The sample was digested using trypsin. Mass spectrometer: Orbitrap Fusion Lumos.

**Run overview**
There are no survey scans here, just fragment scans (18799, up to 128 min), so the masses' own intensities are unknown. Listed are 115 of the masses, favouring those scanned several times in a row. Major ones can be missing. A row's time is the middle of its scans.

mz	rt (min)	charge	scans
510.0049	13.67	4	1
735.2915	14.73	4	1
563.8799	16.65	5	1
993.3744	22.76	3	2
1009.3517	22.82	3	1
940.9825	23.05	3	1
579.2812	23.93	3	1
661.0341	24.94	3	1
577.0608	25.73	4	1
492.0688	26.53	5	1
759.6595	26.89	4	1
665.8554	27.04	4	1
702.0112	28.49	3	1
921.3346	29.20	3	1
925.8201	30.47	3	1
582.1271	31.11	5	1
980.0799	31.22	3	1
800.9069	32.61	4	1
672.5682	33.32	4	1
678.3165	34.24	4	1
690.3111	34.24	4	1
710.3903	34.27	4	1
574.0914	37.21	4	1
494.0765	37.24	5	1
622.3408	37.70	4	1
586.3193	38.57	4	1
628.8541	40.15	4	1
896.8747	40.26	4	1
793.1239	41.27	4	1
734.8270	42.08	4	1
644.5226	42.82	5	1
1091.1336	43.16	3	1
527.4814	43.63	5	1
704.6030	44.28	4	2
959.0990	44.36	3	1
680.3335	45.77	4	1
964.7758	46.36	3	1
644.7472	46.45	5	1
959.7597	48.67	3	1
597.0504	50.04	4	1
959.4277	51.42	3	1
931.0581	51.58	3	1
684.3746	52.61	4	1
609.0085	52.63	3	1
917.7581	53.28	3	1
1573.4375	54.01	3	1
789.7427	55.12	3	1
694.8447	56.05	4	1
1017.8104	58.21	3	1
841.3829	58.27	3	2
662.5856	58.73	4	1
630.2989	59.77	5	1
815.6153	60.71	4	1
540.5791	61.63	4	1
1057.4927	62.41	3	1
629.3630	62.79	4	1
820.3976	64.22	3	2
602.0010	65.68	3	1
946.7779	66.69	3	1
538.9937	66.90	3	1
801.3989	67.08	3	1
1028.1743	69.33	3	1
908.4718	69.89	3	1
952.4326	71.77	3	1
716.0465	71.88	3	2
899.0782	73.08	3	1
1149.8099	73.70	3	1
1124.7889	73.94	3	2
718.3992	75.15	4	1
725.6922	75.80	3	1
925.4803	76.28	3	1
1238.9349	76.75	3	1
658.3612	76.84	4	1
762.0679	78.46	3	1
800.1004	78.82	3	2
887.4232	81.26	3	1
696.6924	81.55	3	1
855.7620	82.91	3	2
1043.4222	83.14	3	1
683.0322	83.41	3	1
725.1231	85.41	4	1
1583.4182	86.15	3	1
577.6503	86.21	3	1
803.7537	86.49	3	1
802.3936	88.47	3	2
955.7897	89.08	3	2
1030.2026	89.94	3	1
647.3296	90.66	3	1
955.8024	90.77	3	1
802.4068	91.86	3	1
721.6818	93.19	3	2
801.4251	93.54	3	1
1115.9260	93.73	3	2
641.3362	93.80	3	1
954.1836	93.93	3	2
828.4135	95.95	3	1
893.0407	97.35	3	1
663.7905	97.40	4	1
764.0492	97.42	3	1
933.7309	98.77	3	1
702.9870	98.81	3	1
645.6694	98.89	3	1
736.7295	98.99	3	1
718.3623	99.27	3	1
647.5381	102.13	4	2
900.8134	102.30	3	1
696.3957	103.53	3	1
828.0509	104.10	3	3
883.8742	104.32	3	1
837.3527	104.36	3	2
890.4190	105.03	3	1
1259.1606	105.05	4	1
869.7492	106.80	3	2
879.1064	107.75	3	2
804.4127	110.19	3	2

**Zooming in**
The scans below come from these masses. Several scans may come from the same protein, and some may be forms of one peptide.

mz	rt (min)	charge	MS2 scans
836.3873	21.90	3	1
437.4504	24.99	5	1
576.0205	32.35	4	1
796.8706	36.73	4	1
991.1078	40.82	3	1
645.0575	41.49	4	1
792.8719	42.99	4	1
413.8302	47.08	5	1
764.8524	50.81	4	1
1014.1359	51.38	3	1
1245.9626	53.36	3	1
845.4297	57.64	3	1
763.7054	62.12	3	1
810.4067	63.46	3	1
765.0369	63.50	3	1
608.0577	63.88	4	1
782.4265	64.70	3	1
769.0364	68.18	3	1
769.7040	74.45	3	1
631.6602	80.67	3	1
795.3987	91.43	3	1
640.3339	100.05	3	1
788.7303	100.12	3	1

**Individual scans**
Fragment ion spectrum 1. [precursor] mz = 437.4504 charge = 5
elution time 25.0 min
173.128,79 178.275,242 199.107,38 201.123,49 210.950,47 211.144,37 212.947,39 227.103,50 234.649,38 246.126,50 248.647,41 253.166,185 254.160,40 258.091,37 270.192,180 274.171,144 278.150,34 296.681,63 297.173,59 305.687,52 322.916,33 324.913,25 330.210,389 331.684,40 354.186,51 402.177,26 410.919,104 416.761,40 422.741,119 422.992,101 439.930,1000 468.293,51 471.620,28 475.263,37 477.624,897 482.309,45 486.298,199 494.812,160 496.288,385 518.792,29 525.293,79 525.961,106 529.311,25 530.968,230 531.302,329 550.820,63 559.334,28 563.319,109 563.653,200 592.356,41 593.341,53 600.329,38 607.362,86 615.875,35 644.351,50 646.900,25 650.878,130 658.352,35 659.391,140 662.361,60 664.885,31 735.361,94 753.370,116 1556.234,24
What each peak is:
ion	m/z
IS-CO internal	173.128
PE-CO internal	199.107
IS internal	201.123
PL internal	211.144
PE internal	227.103
b4++	248.647
b2-NH3+	253.166
y2-H2O+	254.160
PC(cam) internal	258.091
b2+	270.192
b5++	297.173
y8+++	330.210
y10+++	410.919
y11+++	439.930
a4+	468.293
y12+++	477.624
y4+	482.309
y8-NH3++	486.298
y8++	494.812
b4+	496.288
y13+++	530.968
y13+++ isotope	531.302
y9-NH3++	550.820
y9++	559.334
y14+++	563.319
y14+++ isotope	563.653
b5+	593.341
b15+++	600.329
y10-NH3++	607.362
y10++	615.875
y11-NH3++	650.878
y11++	659.391
b6-H2O+	735.361
b6+	753.370
Putative IDs:
1) LRPEPC(cam)ISLEPRPRPLPR, 0.99

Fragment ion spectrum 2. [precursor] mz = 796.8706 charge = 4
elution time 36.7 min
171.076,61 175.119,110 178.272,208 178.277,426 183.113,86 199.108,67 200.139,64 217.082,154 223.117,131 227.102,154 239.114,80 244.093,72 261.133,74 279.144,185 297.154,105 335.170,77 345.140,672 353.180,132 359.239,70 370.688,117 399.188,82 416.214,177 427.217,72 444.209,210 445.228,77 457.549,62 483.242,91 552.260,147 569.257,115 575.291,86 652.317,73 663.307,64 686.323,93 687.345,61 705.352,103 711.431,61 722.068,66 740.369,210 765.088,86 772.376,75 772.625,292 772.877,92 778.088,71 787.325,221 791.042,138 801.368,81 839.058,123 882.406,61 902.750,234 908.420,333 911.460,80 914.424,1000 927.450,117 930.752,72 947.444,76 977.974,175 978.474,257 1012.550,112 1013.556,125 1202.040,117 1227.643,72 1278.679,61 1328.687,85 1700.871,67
What each peak is:
ion	m/z
y1+	175.119
b2+	217.082
b3+	345.140
y3+	359.239
a4+	416.214
b4+	444.209
PEIND internal	569.257
y17+++	652.317
PEINDW(diox) internal	787.325
y20+++	801.368
y21+++	839.058
y23+++	914.424
y16++	927.450
y24+++	947.444
y17++	977.974
y17++ isotope	978.474
y9+	1012.550
y9+ isotope	1013.556
y11+	1227.643
y12+	1328.687
Putative IDs:
1) TDQVPEINDW(diox)THC(cam)VETSQSQSHTLAIR, 0.35

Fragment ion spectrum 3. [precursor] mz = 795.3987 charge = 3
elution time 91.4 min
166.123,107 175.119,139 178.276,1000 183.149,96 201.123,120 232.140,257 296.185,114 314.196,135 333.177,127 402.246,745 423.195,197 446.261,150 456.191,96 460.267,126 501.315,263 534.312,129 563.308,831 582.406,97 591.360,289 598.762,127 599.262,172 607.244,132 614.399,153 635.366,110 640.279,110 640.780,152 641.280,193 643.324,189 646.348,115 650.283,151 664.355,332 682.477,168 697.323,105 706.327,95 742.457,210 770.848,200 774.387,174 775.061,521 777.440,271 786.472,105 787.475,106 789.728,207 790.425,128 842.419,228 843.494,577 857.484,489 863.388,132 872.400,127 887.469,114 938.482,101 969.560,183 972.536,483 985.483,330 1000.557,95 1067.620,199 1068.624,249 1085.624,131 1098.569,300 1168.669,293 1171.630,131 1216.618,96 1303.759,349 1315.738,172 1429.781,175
What each peak is:
ion	m/z
y1+	175.119
y2+	232.140
y4+	402.246
b4-NH3+	456.191
y5+	501.315
y6+	614.399
b6+	643.324
y7+	742.457
b8+	842.419
y8+	857.484
b9-NH3+	938.482
y10-H3PO4+	1068.624
Putative IDs:
1) QALC(cam)VAAQLN(deam)FT(ph)KDQLVGLGR selected as M+1, 0.75
2) QALC(cam)VAAQLNFT(ph)KDQLVGLGR selected as M+2, 0.05
3) QALC(cam)VAAQ(deam)LNFT(ph)KDQLVGLGR selected as M+1, 0.05
The 1 Da shift has two readings: isotope or deamidation.

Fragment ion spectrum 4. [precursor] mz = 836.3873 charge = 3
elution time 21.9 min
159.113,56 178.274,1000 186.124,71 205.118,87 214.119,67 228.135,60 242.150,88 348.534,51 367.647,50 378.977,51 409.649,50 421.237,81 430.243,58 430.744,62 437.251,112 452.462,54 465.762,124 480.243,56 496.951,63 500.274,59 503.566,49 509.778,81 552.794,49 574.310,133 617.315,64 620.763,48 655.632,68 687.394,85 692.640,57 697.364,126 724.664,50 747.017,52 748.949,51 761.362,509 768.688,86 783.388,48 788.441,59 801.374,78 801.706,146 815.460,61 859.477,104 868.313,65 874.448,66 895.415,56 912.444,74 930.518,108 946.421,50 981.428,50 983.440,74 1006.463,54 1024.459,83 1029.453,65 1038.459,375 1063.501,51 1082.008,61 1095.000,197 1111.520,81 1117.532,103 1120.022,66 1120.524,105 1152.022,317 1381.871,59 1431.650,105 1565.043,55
What each peak is:
ion	m/z
a2+	159.113
y2+	205.118
b8-H2O++	421.237
b8++	430.243
b8++ isotope	430.744
b4+	437.251
b9++	465.762
b10-H2O++	500.274
b11++	552.794
b5+	574.310
b6+	687.394
b7+	788.441
b8+	859.477
b9+	930.518
b19-H2O++	1029.453
b19++	1038.459
b20++	1095.000
b21++	1152.022
Putative IDs:
1) SVIHHLTAASSEM(ox)DEEHGQLNVS, 0.90
2) SVIHHLTAASSEMDEEH(ox)GQLNVS, 0.05
The fragments leave the site open.

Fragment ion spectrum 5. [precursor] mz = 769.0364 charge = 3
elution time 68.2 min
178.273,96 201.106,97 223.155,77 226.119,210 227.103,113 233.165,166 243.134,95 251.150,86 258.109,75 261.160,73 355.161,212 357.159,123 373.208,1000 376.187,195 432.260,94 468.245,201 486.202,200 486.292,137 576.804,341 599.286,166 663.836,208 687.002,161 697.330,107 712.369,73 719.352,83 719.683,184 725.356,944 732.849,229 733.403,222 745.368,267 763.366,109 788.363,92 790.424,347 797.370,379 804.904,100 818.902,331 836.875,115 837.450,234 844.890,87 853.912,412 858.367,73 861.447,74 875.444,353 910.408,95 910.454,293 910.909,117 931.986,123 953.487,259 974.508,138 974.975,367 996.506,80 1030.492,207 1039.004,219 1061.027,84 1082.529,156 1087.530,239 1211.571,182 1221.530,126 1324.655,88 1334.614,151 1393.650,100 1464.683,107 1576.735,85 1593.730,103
What each peak is:
ion	m/z
a2+	201.106
PQ internal	226.119
PE internal	227.103
FL-CO internal	233.165
EL internal	243.134
QE internal	258.109
FL internal	261.160
PQE internal	355.161
b3+	357.159
y3+	373.208
PQEL internal	468.245
b4+	486.202
y4+	486.292
b5+	599.286
y11++	697.330
b6+	712.369
y18+++	725.356
y12++	732.849
precursor-NH3+++	763.366
y13-H2O++	788.363
y13++	797.370
b14++	836.875
y7+	837.450
y14++	853.912
b15++	910.408
y15++	910.454
b15++ isotope	910.909
y8+	974.508
y16++	974.975
y17-NH3++	1030.492
y17++	1039.004
y18++	1087.530
y11+	1393.650
y12+	1464.683
y13+	1593.730
Putative IDs:
1) MPQELIEASNW(diox)HGFFLPEK, 0.85

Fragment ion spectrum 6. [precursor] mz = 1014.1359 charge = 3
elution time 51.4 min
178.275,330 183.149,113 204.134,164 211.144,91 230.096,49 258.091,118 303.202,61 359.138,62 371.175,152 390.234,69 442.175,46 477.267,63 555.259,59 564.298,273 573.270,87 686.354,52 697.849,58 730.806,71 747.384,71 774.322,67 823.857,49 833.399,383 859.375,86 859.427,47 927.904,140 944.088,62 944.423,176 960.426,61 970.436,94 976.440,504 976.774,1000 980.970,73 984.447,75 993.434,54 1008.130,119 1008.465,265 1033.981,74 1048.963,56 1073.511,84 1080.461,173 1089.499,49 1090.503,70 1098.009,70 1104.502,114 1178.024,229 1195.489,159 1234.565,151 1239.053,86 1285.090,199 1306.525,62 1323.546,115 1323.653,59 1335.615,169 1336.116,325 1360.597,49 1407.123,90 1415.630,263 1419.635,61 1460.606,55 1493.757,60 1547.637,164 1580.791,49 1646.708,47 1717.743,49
What each peak is:
ion	m/z
a2+	183.149
y2+	204.134
b2+	211.144
PC(cam)-CO internal	230.096
PC(cam) internal	258.091
y3+	303.202
PC(cam)T internal	359.138
b3+	371.175
y4+	390.234
y5+	477.267
b5-H2O+	555.259
y6+	564.298
b5+	573.270
b6+	686.354
b12++	697.849
y14++	730.806
b13++	747.384
y15++	774.322
y16++	823.857
y9+	833.399
y17++	859.375
b15++	859.427
y18++	927.904
y26+++	944.088
y26+++ isotope	944.423
y27+++	976.440
y27+++ isotope	976.774
b17++	980.970
y19++	984.447
y10+	993.434
precursor-H2O+++	1008.130
precursor-NH3+++	1008.465
y20++	1033.981
b9+	1073.511
y11+	1080.461
y21-NH3++	1089.499
y21++	1098.009
b19++	1104.502
y22++	1178.024
y12+	1195.489
y23++	1234.565
b22++	1239.053
y24++	1285.090
y13-NH3+	1306.525
y13+	1323.546
b11+	1323.653
y25++	1335.615
y25++ isotope	1336.116
b25-H2O++	1360.597
y26-NH3++	1407.123
y26++	1415.630
y14+	1460.606
b13+	1493.757
y15+	1547.637
b14+	1580.791
y16+	1646.708
y17+	1717.743
Putative IDs:
1) LPC(cam)TTLC(cam)QVLHAVSHQDSC(cam)PGDSSSVGK, 0.99

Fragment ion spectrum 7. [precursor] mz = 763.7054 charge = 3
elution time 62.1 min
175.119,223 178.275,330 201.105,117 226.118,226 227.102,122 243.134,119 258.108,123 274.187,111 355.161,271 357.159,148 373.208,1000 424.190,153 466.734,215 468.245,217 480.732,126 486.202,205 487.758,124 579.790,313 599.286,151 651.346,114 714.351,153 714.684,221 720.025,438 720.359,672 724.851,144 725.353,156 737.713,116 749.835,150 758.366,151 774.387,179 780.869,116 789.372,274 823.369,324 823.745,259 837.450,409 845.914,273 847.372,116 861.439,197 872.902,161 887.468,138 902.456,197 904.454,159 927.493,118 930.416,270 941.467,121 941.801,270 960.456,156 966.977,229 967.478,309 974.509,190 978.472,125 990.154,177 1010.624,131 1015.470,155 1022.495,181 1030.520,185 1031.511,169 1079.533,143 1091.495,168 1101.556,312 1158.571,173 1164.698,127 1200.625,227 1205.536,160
Relative to scan 5, this peptide measures about 15.99 Da lighter. Recurring here: scan 5's b3+, b4+, b5+, y3+, y7+ and y8+. Shifted by that mass, divided by the ion's charge: that scan's y12++ to 724.851, y13++ to 789.372, y14++ to 845.914, y15++ to 902.456, y16++ to 966.977.
What each peak is:
ion	m/z
a2+	201.105
PQE internal	355.161
b3+	357.159
y3+	373.208
PQEL internal	468.245
b4+	486.202
y8++	487.758
y9-H2O++	579.790
b5+	599.286
y18+++	720.025
y18+++ isotope	720.359
y12++	724.851
y12++ isotope	725.353
y13++	789.372
y7+	837.450
y14++	845.914
y15++	902.456
y16++	966.977
y16++ isotope	967.478
y8+	974.509
y17-NH3++	1022.495
y18++	1079.533
y9-H2O+	1158.571
Putative IDs:
1) MPQELIEASNW(ox)HGFFLPEK, 0.70

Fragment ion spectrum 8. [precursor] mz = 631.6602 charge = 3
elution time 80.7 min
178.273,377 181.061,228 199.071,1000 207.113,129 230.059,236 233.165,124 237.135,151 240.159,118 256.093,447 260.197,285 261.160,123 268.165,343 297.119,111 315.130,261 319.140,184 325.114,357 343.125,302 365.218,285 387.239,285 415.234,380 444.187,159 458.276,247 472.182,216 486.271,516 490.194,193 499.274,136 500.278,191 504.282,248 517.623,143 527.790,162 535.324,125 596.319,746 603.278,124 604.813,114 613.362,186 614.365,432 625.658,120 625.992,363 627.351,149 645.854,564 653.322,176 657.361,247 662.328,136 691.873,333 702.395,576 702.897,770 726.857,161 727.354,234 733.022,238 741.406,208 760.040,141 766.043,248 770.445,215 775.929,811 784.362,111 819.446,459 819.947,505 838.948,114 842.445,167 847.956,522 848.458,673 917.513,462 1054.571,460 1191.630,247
What each peak is:
ion	m/z
b2-H2O+	181.061
b2+	199.071
FL-CO internal	233.165
VH internal	237.135
b3+	256.093
y2+	260.197
FL internal	261.160
a4+	315.130
b4-H2O+	325.114
b4+	343.125
b5-H2O+	472.182
b5+	490.194
y8++	527.790
y9++	596.319
b6+	603.278
precursor-H2O+++	625.658
precursor-NH3+++	625.992
y10++	645.854
b12-H2O++	653.322
y5+	657.361
b12++	662.328
y11++	702.395
y11++ isotope	702.897
b13-H2O++	726.857
b13-H2O++ isotope	727.354
y6+	770.445
y12++	775.929
y13++	819.446
y13++ isotope	819.947
y14-H2O++	838.948
y14++	847.956
y14++ isotope	848.458
y7+	917.513
y8+	1054.571
y9+	1191.630
Putative IDs:
1) T(-h2o)DGSFLVHHFLSFYLK, 0.50
2) TD(-h2o)GSFLVHHFLSFYLK, 0.40
The fragments leave the site open.

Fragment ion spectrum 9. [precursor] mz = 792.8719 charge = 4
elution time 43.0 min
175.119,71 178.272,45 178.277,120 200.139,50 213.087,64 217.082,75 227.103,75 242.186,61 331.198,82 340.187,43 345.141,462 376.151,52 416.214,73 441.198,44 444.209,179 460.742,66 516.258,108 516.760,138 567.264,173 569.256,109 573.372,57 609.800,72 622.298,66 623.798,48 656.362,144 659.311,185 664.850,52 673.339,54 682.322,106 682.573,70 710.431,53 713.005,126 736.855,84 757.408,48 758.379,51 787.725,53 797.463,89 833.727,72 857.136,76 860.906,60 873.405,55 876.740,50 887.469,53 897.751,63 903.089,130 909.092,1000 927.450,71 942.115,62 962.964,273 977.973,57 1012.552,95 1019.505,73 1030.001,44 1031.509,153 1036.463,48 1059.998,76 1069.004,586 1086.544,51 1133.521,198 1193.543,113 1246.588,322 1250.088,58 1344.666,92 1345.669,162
What each peak is:
ion	m/z
y1+	175.119
b2+	217.082
PEI internal	340.187
b3+	345.141
a4+	416.214
b4+	444.209
PEIND internal	569.256
y5+	573.372
y12++	664.850
y6+	710.431
y7+	797.463
y21+++	833.727
y22+++	876.740
y23+++	909.092
y16++	927.450
y24+++	942.115
y17++	977.973
y9+	1012.552
y20++	1193.543
y21++	1250.088
Putative IDs:
1) TDQVPEINDW(ox)THC(cam)VETSQSQSHTLAIR, 0.70

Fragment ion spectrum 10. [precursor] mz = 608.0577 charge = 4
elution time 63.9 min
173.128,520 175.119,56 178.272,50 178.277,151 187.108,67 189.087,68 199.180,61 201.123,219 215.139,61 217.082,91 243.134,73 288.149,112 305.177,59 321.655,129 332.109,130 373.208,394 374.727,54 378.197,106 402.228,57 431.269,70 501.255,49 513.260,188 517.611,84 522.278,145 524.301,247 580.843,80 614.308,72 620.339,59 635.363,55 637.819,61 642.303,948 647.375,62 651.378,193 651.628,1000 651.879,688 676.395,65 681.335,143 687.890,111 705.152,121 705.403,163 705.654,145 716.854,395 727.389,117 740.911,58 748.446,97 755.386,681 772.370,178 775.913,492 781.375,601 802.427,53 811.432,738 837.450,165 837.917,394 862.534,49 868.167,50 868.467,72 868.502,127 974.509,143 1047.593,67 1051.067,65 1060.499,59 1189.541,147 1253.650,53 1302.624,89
Compared with scan 5, the neutral mass is about 124.11 Da heavier. Shared peaks include that scan's y3+, y7+ and y8+.
What each peak is:
ion	m/z
y3++	187.108
b2+	288.149
b5++	321.655
y3+	373.208
b6++	378.197
b4+	513.260
a5+	614.308
y10++	637.819
b5+	642.303
y11++	681.335
y12++	716.854
a6+	727.389
b6+	755.386
y13-H2O++	772.370
y13++	781.375
y7+	837.450
y14++	837.917
b7+	868.467
y8+	974.509
Putative IDs:
1) RMPQELIEASNWHGFFLPEK, 0.99

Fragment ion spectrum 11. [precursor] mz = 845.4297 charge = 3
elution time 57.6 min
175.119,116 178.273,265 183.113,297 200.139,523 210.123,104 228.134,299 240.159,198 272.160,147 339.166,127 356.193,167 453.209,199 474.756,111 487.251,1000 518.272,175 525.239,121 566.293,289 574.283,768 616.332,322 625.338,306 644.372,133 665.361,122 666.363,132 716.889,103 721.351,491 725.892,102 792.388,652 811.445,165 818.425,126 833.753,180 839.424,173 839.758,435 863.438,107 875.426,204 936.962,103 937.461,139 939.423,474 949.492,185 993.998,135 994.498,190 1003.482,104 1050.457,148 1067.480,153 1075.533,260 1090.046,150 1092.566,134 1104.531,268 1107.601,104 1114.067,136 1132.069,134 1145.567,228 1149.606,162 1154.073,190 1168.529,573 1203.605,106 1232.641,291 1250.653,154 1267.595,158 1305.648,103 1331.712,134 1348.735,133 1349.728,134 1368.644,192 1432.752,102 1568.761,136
What each peak is:
ion	m/z
a2+	200.139
b2-H2O+	210.123
b2+	228.134
b3-NH3+	339.166
b3+	356.193
b4-NH3+	453.209
b8-H2O++	474.756
y4+	487.251
b9-H2O++	518.272
y9-H2O++	525.239
b5-NH3+	566.293
y5+	574.283
b11-H2O++	625.338
b6-NH3+	665.361
y6+	721.351
b13-NH3++	725.892
y7+	792.388
b7-H2O+	811.445
precursor-H2O+++	839.424
precursor-NH3+++	839.758
b15-NH3++	863.438
y8-CH4SO+	875.426
y8+	939.423
b8-NH3+	949.492
y9-CH4SO+	1003.482
y9-NH3+	1050.457
y9+	1067.480
y19++	1090.046
y10-CH4SO+	1104.531
y20-NH3++	1145.567
b10-NH3+	1149.606
y20++	1154.073
y10+	1168.529
y21++	1203.605
b11-NH3+	1250.653
y11+	1267.595
b12-H2O+	1348.735
b12-NH3+	1349.728
y12+	1368.644
y14+	1568.761
Putative IDs:
1) QVQNLVFHSLTVTQM(ox)AFSPNEK, 0.99

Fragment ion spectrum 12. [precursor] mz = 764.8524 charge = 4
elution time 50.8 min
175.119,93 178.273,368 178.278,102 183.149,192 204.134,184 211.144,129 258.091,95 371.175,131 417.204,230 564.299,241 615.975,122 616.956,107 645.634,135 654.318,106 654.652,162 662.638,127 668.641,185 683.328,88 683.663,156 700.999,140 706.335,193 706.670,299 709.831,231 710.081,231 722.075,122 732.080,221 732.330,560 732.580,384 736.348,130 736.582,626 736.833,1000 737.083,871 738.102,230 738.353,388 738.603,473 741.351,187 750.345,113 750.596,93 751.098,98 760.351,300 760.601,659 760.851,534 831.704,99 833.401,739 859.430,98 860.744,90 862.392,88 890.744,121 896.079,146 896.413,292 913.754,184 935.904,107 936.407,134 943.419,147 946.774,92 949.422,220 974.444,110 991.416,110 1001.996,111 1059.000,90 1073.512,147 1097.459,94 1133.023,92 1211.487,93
What each peak is: -
Putative IDs: unknown

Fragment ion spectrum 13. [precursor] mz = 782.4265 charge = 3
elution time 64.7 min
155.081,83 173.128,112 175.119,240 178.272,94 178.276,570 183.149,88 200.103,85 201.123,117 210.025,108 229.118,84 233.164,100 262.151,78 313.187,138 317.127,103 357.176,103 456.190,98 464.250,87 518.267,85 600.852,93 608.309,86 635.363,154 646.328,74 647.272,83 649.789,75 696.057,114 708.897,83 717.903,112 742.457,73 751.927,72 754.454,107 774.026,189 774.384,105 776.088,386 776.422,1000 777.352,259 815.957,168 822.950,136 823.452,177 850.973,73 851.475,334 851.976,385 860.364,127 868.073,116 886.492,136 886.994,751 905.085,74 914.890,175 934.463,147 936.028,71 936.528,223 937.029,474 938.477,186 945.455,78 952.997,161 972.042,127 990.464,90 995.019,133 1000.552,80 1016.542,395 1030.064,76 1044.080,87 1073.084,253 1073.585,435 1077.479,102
What each peak is: -
Putative IDs: not identified

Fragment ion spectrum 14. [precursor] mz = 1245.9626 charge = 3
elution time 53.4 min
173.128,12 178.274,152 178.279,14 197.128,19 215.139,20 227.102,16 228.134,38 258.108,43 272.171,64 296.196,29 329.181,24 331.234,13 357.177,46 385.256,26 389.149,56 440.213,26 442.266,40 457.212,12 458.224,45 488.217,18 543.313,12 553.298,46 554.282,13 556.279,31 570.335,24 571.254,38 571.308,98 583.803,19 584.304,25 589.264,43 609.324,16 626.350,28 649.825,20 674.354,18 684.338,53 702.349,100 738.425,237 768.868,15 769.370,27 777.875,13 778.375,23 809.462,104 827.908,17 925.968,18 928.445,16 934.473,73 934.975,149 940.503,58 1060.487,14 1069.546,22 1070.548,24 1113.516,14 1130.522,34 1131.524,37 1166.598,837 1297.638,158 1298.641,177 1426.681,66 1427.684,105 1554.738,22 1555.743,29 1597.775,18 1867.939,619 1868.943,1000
What each peak is: -
Putative IDs: unidentified

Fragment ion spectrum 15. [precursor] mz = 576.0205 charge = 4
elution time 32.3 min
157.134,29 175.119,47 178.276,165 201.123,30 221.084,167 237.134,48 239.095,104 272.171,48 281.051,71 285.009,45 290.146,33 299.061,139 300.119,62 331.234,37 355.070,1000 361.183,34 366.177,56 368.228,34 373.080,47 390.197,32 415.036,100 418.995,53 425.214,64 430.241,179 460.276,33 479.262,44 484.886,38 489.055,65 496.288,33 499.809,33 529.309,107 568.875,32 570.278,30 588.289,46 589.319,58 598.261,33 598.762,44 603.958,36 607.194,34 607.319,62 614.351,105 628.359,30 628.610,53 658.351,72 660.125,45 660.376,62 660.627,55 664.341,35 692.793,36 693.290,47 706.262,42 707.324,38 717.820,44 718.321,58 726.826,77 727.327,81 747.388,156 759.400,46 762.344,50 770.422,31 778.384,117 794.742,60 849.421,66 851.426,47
What each peak is:
ion	m/z
b2+	237.134
PSD internal	300.119
y3+	331.234
b3+	366.177
b8++	425.214
y4+	460.276
b4+	479.262
y5+	589.319
PSDPD(al)A internal	607.194
b5+	607.319
b6+	664.341
b13++	692.793
b13++ isotope	693.290
y14-H2O++	717.820
y14-H2O++ isotope	718.321
y14++	726.826
y14++ isotope	727.327
y7+	747.388
y15++	762.344
b7+	778.384
b8+	849.421
Putative IDs:
1) VHELQGNAPSDPDAVSAEEALK with an aluminium ion in place of three protons (+23.958 Da) (unlocalised), 0.90

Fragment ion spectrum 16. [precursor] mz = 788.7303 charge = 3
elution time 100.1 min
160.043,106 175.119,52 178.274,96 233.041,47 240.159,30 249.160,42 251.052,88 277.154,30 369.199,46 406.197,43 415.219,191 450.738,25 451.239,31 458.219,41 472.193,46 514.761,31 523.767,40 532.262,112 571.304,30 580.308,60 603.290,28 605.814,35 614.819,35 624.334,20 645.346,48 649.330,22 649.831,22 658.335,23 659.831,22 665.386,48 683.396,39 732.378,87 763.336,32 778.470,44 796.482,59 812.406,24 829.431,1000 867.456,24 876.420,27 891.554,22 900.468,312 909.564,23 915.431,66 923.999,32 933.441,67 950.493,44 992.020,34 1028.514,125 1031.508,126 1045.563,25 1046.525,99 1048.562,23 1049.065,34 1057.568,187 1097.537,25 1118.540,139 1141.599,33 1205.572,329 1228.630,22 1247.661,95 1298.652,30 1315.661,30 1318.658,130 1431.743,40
What each peak is: -
Putative IDs: unknown

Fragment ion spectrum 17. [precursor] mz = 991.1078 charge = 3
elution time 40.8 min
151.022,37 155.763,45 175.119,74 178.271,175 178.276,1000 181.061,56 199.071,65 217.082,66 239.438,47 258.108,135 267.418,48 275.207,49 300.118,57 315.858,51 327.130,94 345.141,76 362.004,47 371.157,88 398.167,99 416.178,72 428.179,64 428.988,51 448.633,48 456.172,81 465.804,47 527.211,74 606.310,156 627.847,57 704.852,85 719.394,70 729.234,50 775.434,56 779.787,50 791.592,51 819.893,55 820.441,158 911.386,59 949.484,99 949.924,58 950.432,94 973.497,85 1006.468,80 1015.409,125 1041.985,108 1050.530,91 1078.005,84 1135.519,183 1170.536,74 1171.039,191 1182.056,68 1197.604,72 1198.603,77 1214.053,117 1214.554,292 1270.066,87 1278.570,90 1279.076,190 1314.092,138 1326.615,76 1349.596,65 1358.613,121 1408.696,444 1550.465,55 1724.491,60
What each peak is:
ion	m/z
b3+	258.108
y2+	275.207
b4-H2O+	327.130
b4+	345.141
b5-H2O+	398.167
b5+	416.178
b6-H2O+	527.211
y5+	606.310
y12++	704.852
y6+	719.394
y7+	820.441
y8+	949.484
y16++	949.924
y16++ isotope	950.432
y17++	1006.468
y18++	1041.985
y9+	1050.530
y21++	1170.536
y21++ isotope	1171.039
y22-CH4SO++	1182.056
y10+	1197.604
y10+ isotope	1198.603
y22++	1214.053
y22++ isotope	1214.554
y23-NH3++	1270.066
y23++	1278.570
y23++ isotope	1279.076
y24++	1314.092
y12+	1408.696
Putative IDs:
1) GAESAESADAAIM(ox)NNDPNFTETIDESKK, 0.99

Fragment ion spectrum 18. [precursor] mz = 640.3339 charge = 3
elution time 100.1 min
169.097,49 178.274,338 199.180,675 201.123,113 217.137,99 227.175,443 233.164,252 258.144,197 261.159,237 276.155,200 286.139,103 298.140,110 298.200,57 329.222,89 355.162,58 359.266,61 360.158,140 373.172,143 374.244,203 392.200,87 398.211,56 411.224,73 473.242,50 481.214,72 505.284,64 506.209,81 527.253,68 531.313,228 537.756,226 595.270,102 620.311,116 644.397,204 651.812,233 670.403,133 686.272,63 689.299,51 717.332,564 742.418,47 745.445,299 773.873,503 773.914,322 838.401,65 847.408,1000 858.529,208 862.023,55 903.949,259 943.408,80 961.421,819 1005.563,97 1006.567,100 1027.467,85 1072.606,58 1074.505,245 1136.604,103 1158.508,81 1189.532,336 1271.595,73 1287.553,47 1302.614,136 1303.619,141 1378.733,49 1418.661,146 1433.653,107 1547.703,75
What each peak is:
ion	m/z
a3+	258.144
b3+	286.139
b4-H2O+	355.162
y3+	359.266
b4+	373.172
y5+	531.313
y6+	644.397
y7+	745.445
y14++	773.914
y8+	858.529
y9+	1005.563
y9+ isotope	1006.567
y10-CH4SO+	1072.606
y10+	1136.604
y12+	1378.733
Putative IDs:
1) GDLSPAELMM(ox)LTIGDVIK, 0.95

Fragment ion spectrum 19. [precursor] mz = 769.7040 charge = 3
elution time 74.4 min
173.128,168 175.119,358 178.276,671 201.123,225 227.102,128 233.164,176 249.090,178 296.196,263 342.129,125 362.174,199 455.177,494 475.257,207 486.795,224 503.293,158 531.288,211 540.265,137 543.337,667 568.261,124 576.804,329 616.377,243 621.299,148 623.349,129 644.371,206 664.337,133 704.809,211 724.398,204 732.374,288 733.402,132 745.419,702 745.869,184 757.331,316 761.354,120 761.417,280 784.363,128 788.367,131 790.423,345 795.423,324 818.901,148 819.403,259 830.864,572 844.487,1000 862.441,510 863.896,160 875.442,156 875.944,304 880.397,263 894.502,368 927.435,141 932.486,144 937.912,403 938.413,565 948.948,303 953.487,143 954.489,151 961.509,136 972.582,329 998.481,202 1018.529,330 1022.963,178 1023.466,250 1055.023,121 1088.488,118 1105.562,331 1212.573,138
What each peak is:
ion	m/z
y1+	175.119
b2+	249.090
b3+	362.174
b4+	475.257
y4+	531.288
y5+	644.371
b6+	732.374
y13++	788.367
y6+	862.441
y7+	961.509
y8+	1018.529
y9+	1105.562
Putative IDs:
1) TM(ox)ILWAPDEESGVW(diox)LEQVR, 0.90

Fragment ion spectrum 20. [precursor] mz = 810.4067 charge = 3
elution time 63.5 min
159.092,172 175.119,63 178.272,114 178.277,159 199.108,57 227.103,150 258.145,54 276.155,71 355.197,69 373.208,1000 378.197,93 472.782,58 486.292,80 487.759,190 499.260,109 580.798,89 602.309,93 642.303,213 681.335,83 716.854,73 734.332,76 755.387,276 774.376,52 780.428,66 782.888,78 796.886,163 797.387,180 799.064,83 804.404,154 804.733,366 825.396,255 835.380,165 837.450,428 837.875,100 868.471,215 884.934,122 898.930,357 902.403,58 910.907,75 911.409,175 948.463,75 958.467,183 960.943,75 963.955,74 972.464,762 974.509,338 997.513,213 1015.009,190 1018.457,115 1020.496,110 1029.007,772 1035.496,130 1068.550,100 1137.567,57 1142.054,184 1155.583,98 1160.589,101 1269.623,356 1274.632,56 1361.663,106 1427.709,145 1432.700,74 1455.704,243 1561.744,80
The same neutral mass as scan 10, at another charge and at about the same time. Shared peaks include scan 10's b6+, b6++, b7+, y3+, y7+, y8+, y11++ and y12++.
What each peak is:
ion	m/z
imm W	159.092
PE-CO internal	199.108
PE internal	227.103
y2-H2O+	258.145
y2+	276.155
y3-H2O+	355.197
y3+	373.208
b6++	378.197
y4+	486.292
y8++	487.759
b8++	499.260
y9++	580.798
b5+	642.303
y11++	681.335
y12++	716.854
b6+	755.387
y6+	780.428
b13++	796.886
b13++ isotope	797.387
precursor-H2O+++	804.404
precursor-NH3+++	804.733
b14++	825.396
y7+	837.450
b7+	868.471
b15++	898.930
b16-NH3++	963.955
b16++	972.464
y8+	974.509
b8+	997.513
b17-NH3++	1020.496
b17++	1029.007
b9+	1068.550
b10-H2O+	1137.567
b19++	1142.054
b10+	1155.583
y9+	1160.589
b11+	1269.623
y10+	1274.632
y11+	1361.663
a12+	1427.709
y12+	1432.700
b12+	1455.704
y13+	1561.744
Putative IDs:
1) RMPQELIEASNWHGFFLPEK, 0.99

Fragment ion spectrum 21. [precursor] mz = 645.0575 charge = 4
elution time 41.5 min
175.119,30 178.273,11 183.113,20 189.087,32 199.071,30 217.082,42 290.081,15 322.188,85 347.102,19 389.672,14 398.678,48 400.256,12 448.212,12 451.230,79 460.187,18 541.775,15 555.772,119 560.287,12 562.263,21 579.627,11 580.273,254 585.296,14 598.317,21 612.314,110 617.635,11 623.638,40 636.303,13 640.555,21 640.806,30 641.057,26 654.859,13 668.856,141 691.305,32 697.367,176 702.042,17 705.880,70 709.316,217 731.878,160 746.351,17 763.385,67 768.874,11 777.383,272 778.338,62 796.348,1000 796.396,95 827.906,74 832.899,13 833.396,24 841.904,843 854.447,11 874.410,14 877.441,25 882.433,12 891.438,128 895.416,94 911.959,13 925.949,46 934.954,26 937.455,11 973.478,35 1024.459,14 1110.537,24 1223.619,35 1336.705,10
What each peak is:
ion	m/z
y1+	175.119
SE-CO internal	189.087
SE-H2O internal	199.071
SE internal	217.082
C(cam)E internal	290.081
y2+	322.188
C(cam)GE internal	347.102
y6-H2O++	389.672
y6++	398.678
b4+	400.256
y7++	448.212
y3+	451.230
LC(cam)GE internal	460.187
b10++	555.772
b5+	560.287
y4-H2O+	562.263
y4+	580.273
b11++	612.314
b17+++	623.638
precursor-H2O++++	640.555
precursor-NH3++++	640.806
precursor-NH3++++ isotope	641.057
b12++	668.856
y5-H2O+	691.305
b13++	697.367
y5+	709.316
b7+	746.351
b14-NH3++	768.874
b14++	777.383
y6-H2O+	778.338
y6+	796.348
b15-H2O++	832.899
b15-NH3++	833.396
b15++	841.904
b8+	874.410
b16-H2O++	882.433
b16++	891.438
y7+	895.416
b17-H2O++	925.949
b17++	934.954
b9+	973.478
y8+	1024.459
b10+	1110.537
b11+	1223.619
b12+	1336.705
Putative IDs:
1) KSALC(cam)GEQVHILGC(cam)EVSEEEFR, 0.99

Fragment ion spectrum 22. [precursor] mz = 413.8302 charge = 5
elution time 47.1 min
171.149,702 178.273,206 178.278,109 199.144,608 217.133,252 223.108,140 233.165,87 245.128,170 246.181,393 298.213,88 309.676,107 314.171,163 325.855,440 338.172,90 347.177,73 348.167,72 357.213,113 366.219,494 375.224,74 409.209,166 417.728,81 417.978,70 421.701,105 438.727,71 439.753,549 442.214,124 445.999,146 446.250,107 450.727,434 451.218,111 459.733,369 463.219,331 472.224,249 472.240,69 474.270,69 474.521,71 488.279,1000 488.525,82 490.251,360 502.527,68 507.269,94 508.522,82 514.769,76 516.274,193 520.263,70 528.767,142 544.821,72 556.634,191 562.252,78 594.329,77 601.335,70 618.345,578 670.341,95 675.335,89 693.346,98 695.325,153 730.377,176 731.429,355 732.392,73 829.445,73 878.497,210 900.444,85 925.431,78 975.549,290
What each peak is:
ion	m/z
PF-CO internal	217.133
PF internal	245.128
y2+	246.181
y5++	309.676
y8+++	325.855
y3-H2O+	357.213
y6++	366.219
y3+	375.224
b8++	438.727
y7++	439.753
y11+++	446.250
y4-H2O+	472.240
y8++	488.279
y4+	490.251
y9++	544.821
y14+++	556.634
PFLKD internal	601.335
y5+	618.345
PFLKDE internal	730.377
y6+	731.429
y7+	878.497
y8+	975.549
Putative IDs:
1) NGLLHGHFTLPFLKDEVK, 0.99

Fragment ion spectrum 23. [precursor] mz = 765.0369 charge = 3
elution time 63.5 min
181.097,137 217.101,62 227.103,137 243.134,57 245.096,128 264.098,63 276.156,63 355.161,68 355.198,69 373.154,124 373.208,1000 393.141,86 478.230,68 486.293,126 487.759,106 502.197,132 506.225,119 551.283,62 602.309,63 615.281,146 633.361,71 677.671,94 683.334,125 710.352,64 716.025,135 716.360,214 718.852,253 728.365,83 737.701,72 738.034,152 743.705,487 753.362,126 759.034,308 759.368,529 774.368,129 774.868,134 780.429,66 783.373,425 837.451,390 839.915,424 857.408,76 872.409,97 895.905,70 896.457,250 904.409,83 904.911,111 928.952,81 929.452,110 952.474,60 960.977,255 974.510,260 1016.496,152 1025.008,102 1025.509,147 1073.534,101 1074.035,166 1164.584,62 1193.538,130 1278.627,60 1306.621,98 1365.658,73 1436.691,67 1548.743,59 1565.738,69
Relative to scan 5, the neutral mass is about 12.00 Da lighter. Shared peaks include scan 5's y3+, y4+, y7+ and y8+. Shifted by that mass, divided by the ion's charge: that scan's b15++ to 904.409.
What each peak is:
ion	m/z
b2-CH4SO+	181.097
a2+	217.101
PE internal	227.103
EL internal	243.134
b2+	245.096
y2+	276.156
PQE internal	355.161
y3-H2O+	355.198
b3+	373.154
y3+	373.208
y4+	486.293
y8++	487.759
b4+	502.197
b5-CH4SO+	551.283
b5+	615.281
y5+	633.361
y11++	683.334
b6-H2O+	710.352
y18+++	716.025
y18+++ isotope	716.360
y12++	718.852
b6+	728.365
precursor-CH4SO+++	743.705
precursor-H2O+++	759.034
precursor-NH3+++	759.368
y13-H2O++	774.368
y13-H2O++ isotope	774.868
y6+	780.429
y13++	783.373
y7+	837.451
y14++	839.915
b7+	857.408
y15++	896.457
b15++	904.409
b15++ isotope	904.911
y16-NH3++	952.474
y16++	960.977
y8+	974.510
y17-NH3++	1016.496
y17++	1025.008
y17++ isotope	1025.509
y18++	1073.534
y18++ isotope	1074.035
y9+	1164.584
y10+	1278.627
y11+	1365.658
y12+	1436.691
y13+	1565.738
Putative IDs:
1) M(ox)PQELIEASNW(kyn)HGFFLPEK, 0.90

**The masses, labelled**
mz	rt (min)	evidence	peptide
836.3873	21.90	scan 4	SVIHHLTAASSEM(ox)DEEHGQLNVS (site uncertain)
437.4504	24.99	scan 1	LRPEPC(cam)ISLEPRPRPLPR
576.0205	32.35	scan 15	VHELQGNAPSDPDAVSAEEALK plus an aluminium ion in place of three protons (+23.958 Da), site not determined
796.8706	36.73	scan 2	TDQVPEINDW(diox)THC(cam)VETSQSQSHTLAIR (only a guess)
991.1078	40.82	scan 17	GAESAESADAAIM(ox)NNDPNFTETIDESKK
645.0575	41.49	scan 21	KSALC(cam)GEQVHILGC(cam)EVSEEEFR
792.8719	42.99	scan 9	TDQVPEINDW(ox)THC(cam)VETSQSQSHTLAIR (uncertain)
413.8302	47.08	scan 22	NGLLHGHFTLPFLKDEVK
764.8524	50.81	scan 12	unassigned
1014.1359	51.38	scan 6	LPC(cam)TTLC(cam)QVLHAVSHQDSC(cam)PGDSSSVGK
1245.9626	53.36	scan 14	unassigned
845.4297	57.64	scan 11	QVQNLVFHSLTVTQM(ox)AFSPNEK
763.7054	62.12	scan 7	MPQELIEASNW(ox)HGFFLPEK (uncertain)
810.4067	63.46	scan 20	RMPQELIEASNWHGFFLPEK
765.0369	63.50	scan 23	M(ox)PQELIEASNW(kyn)HGFFLPEK
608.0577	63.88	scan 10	RMPQELIEASNWHGFFLPEK
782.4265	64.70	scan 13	unassigned
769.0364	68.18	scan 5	MPQELIEASNW(diox)HGFFLPEK
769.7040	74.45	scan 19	TM(ox)ILWAPDEESGVW(diox)LEQVR
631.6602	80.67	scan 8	T(-h2o)DGSFLVHHFLSFYLK (site uncertain)
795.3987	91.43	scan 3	QALC(cam)VAAQLN(deam)FT(ph)KDQLVGLGR selected as M+1 (uncertain)
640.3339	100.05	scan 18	GDLSPAELMM(ox)LTIGDVIK
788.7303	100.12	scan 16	unassigned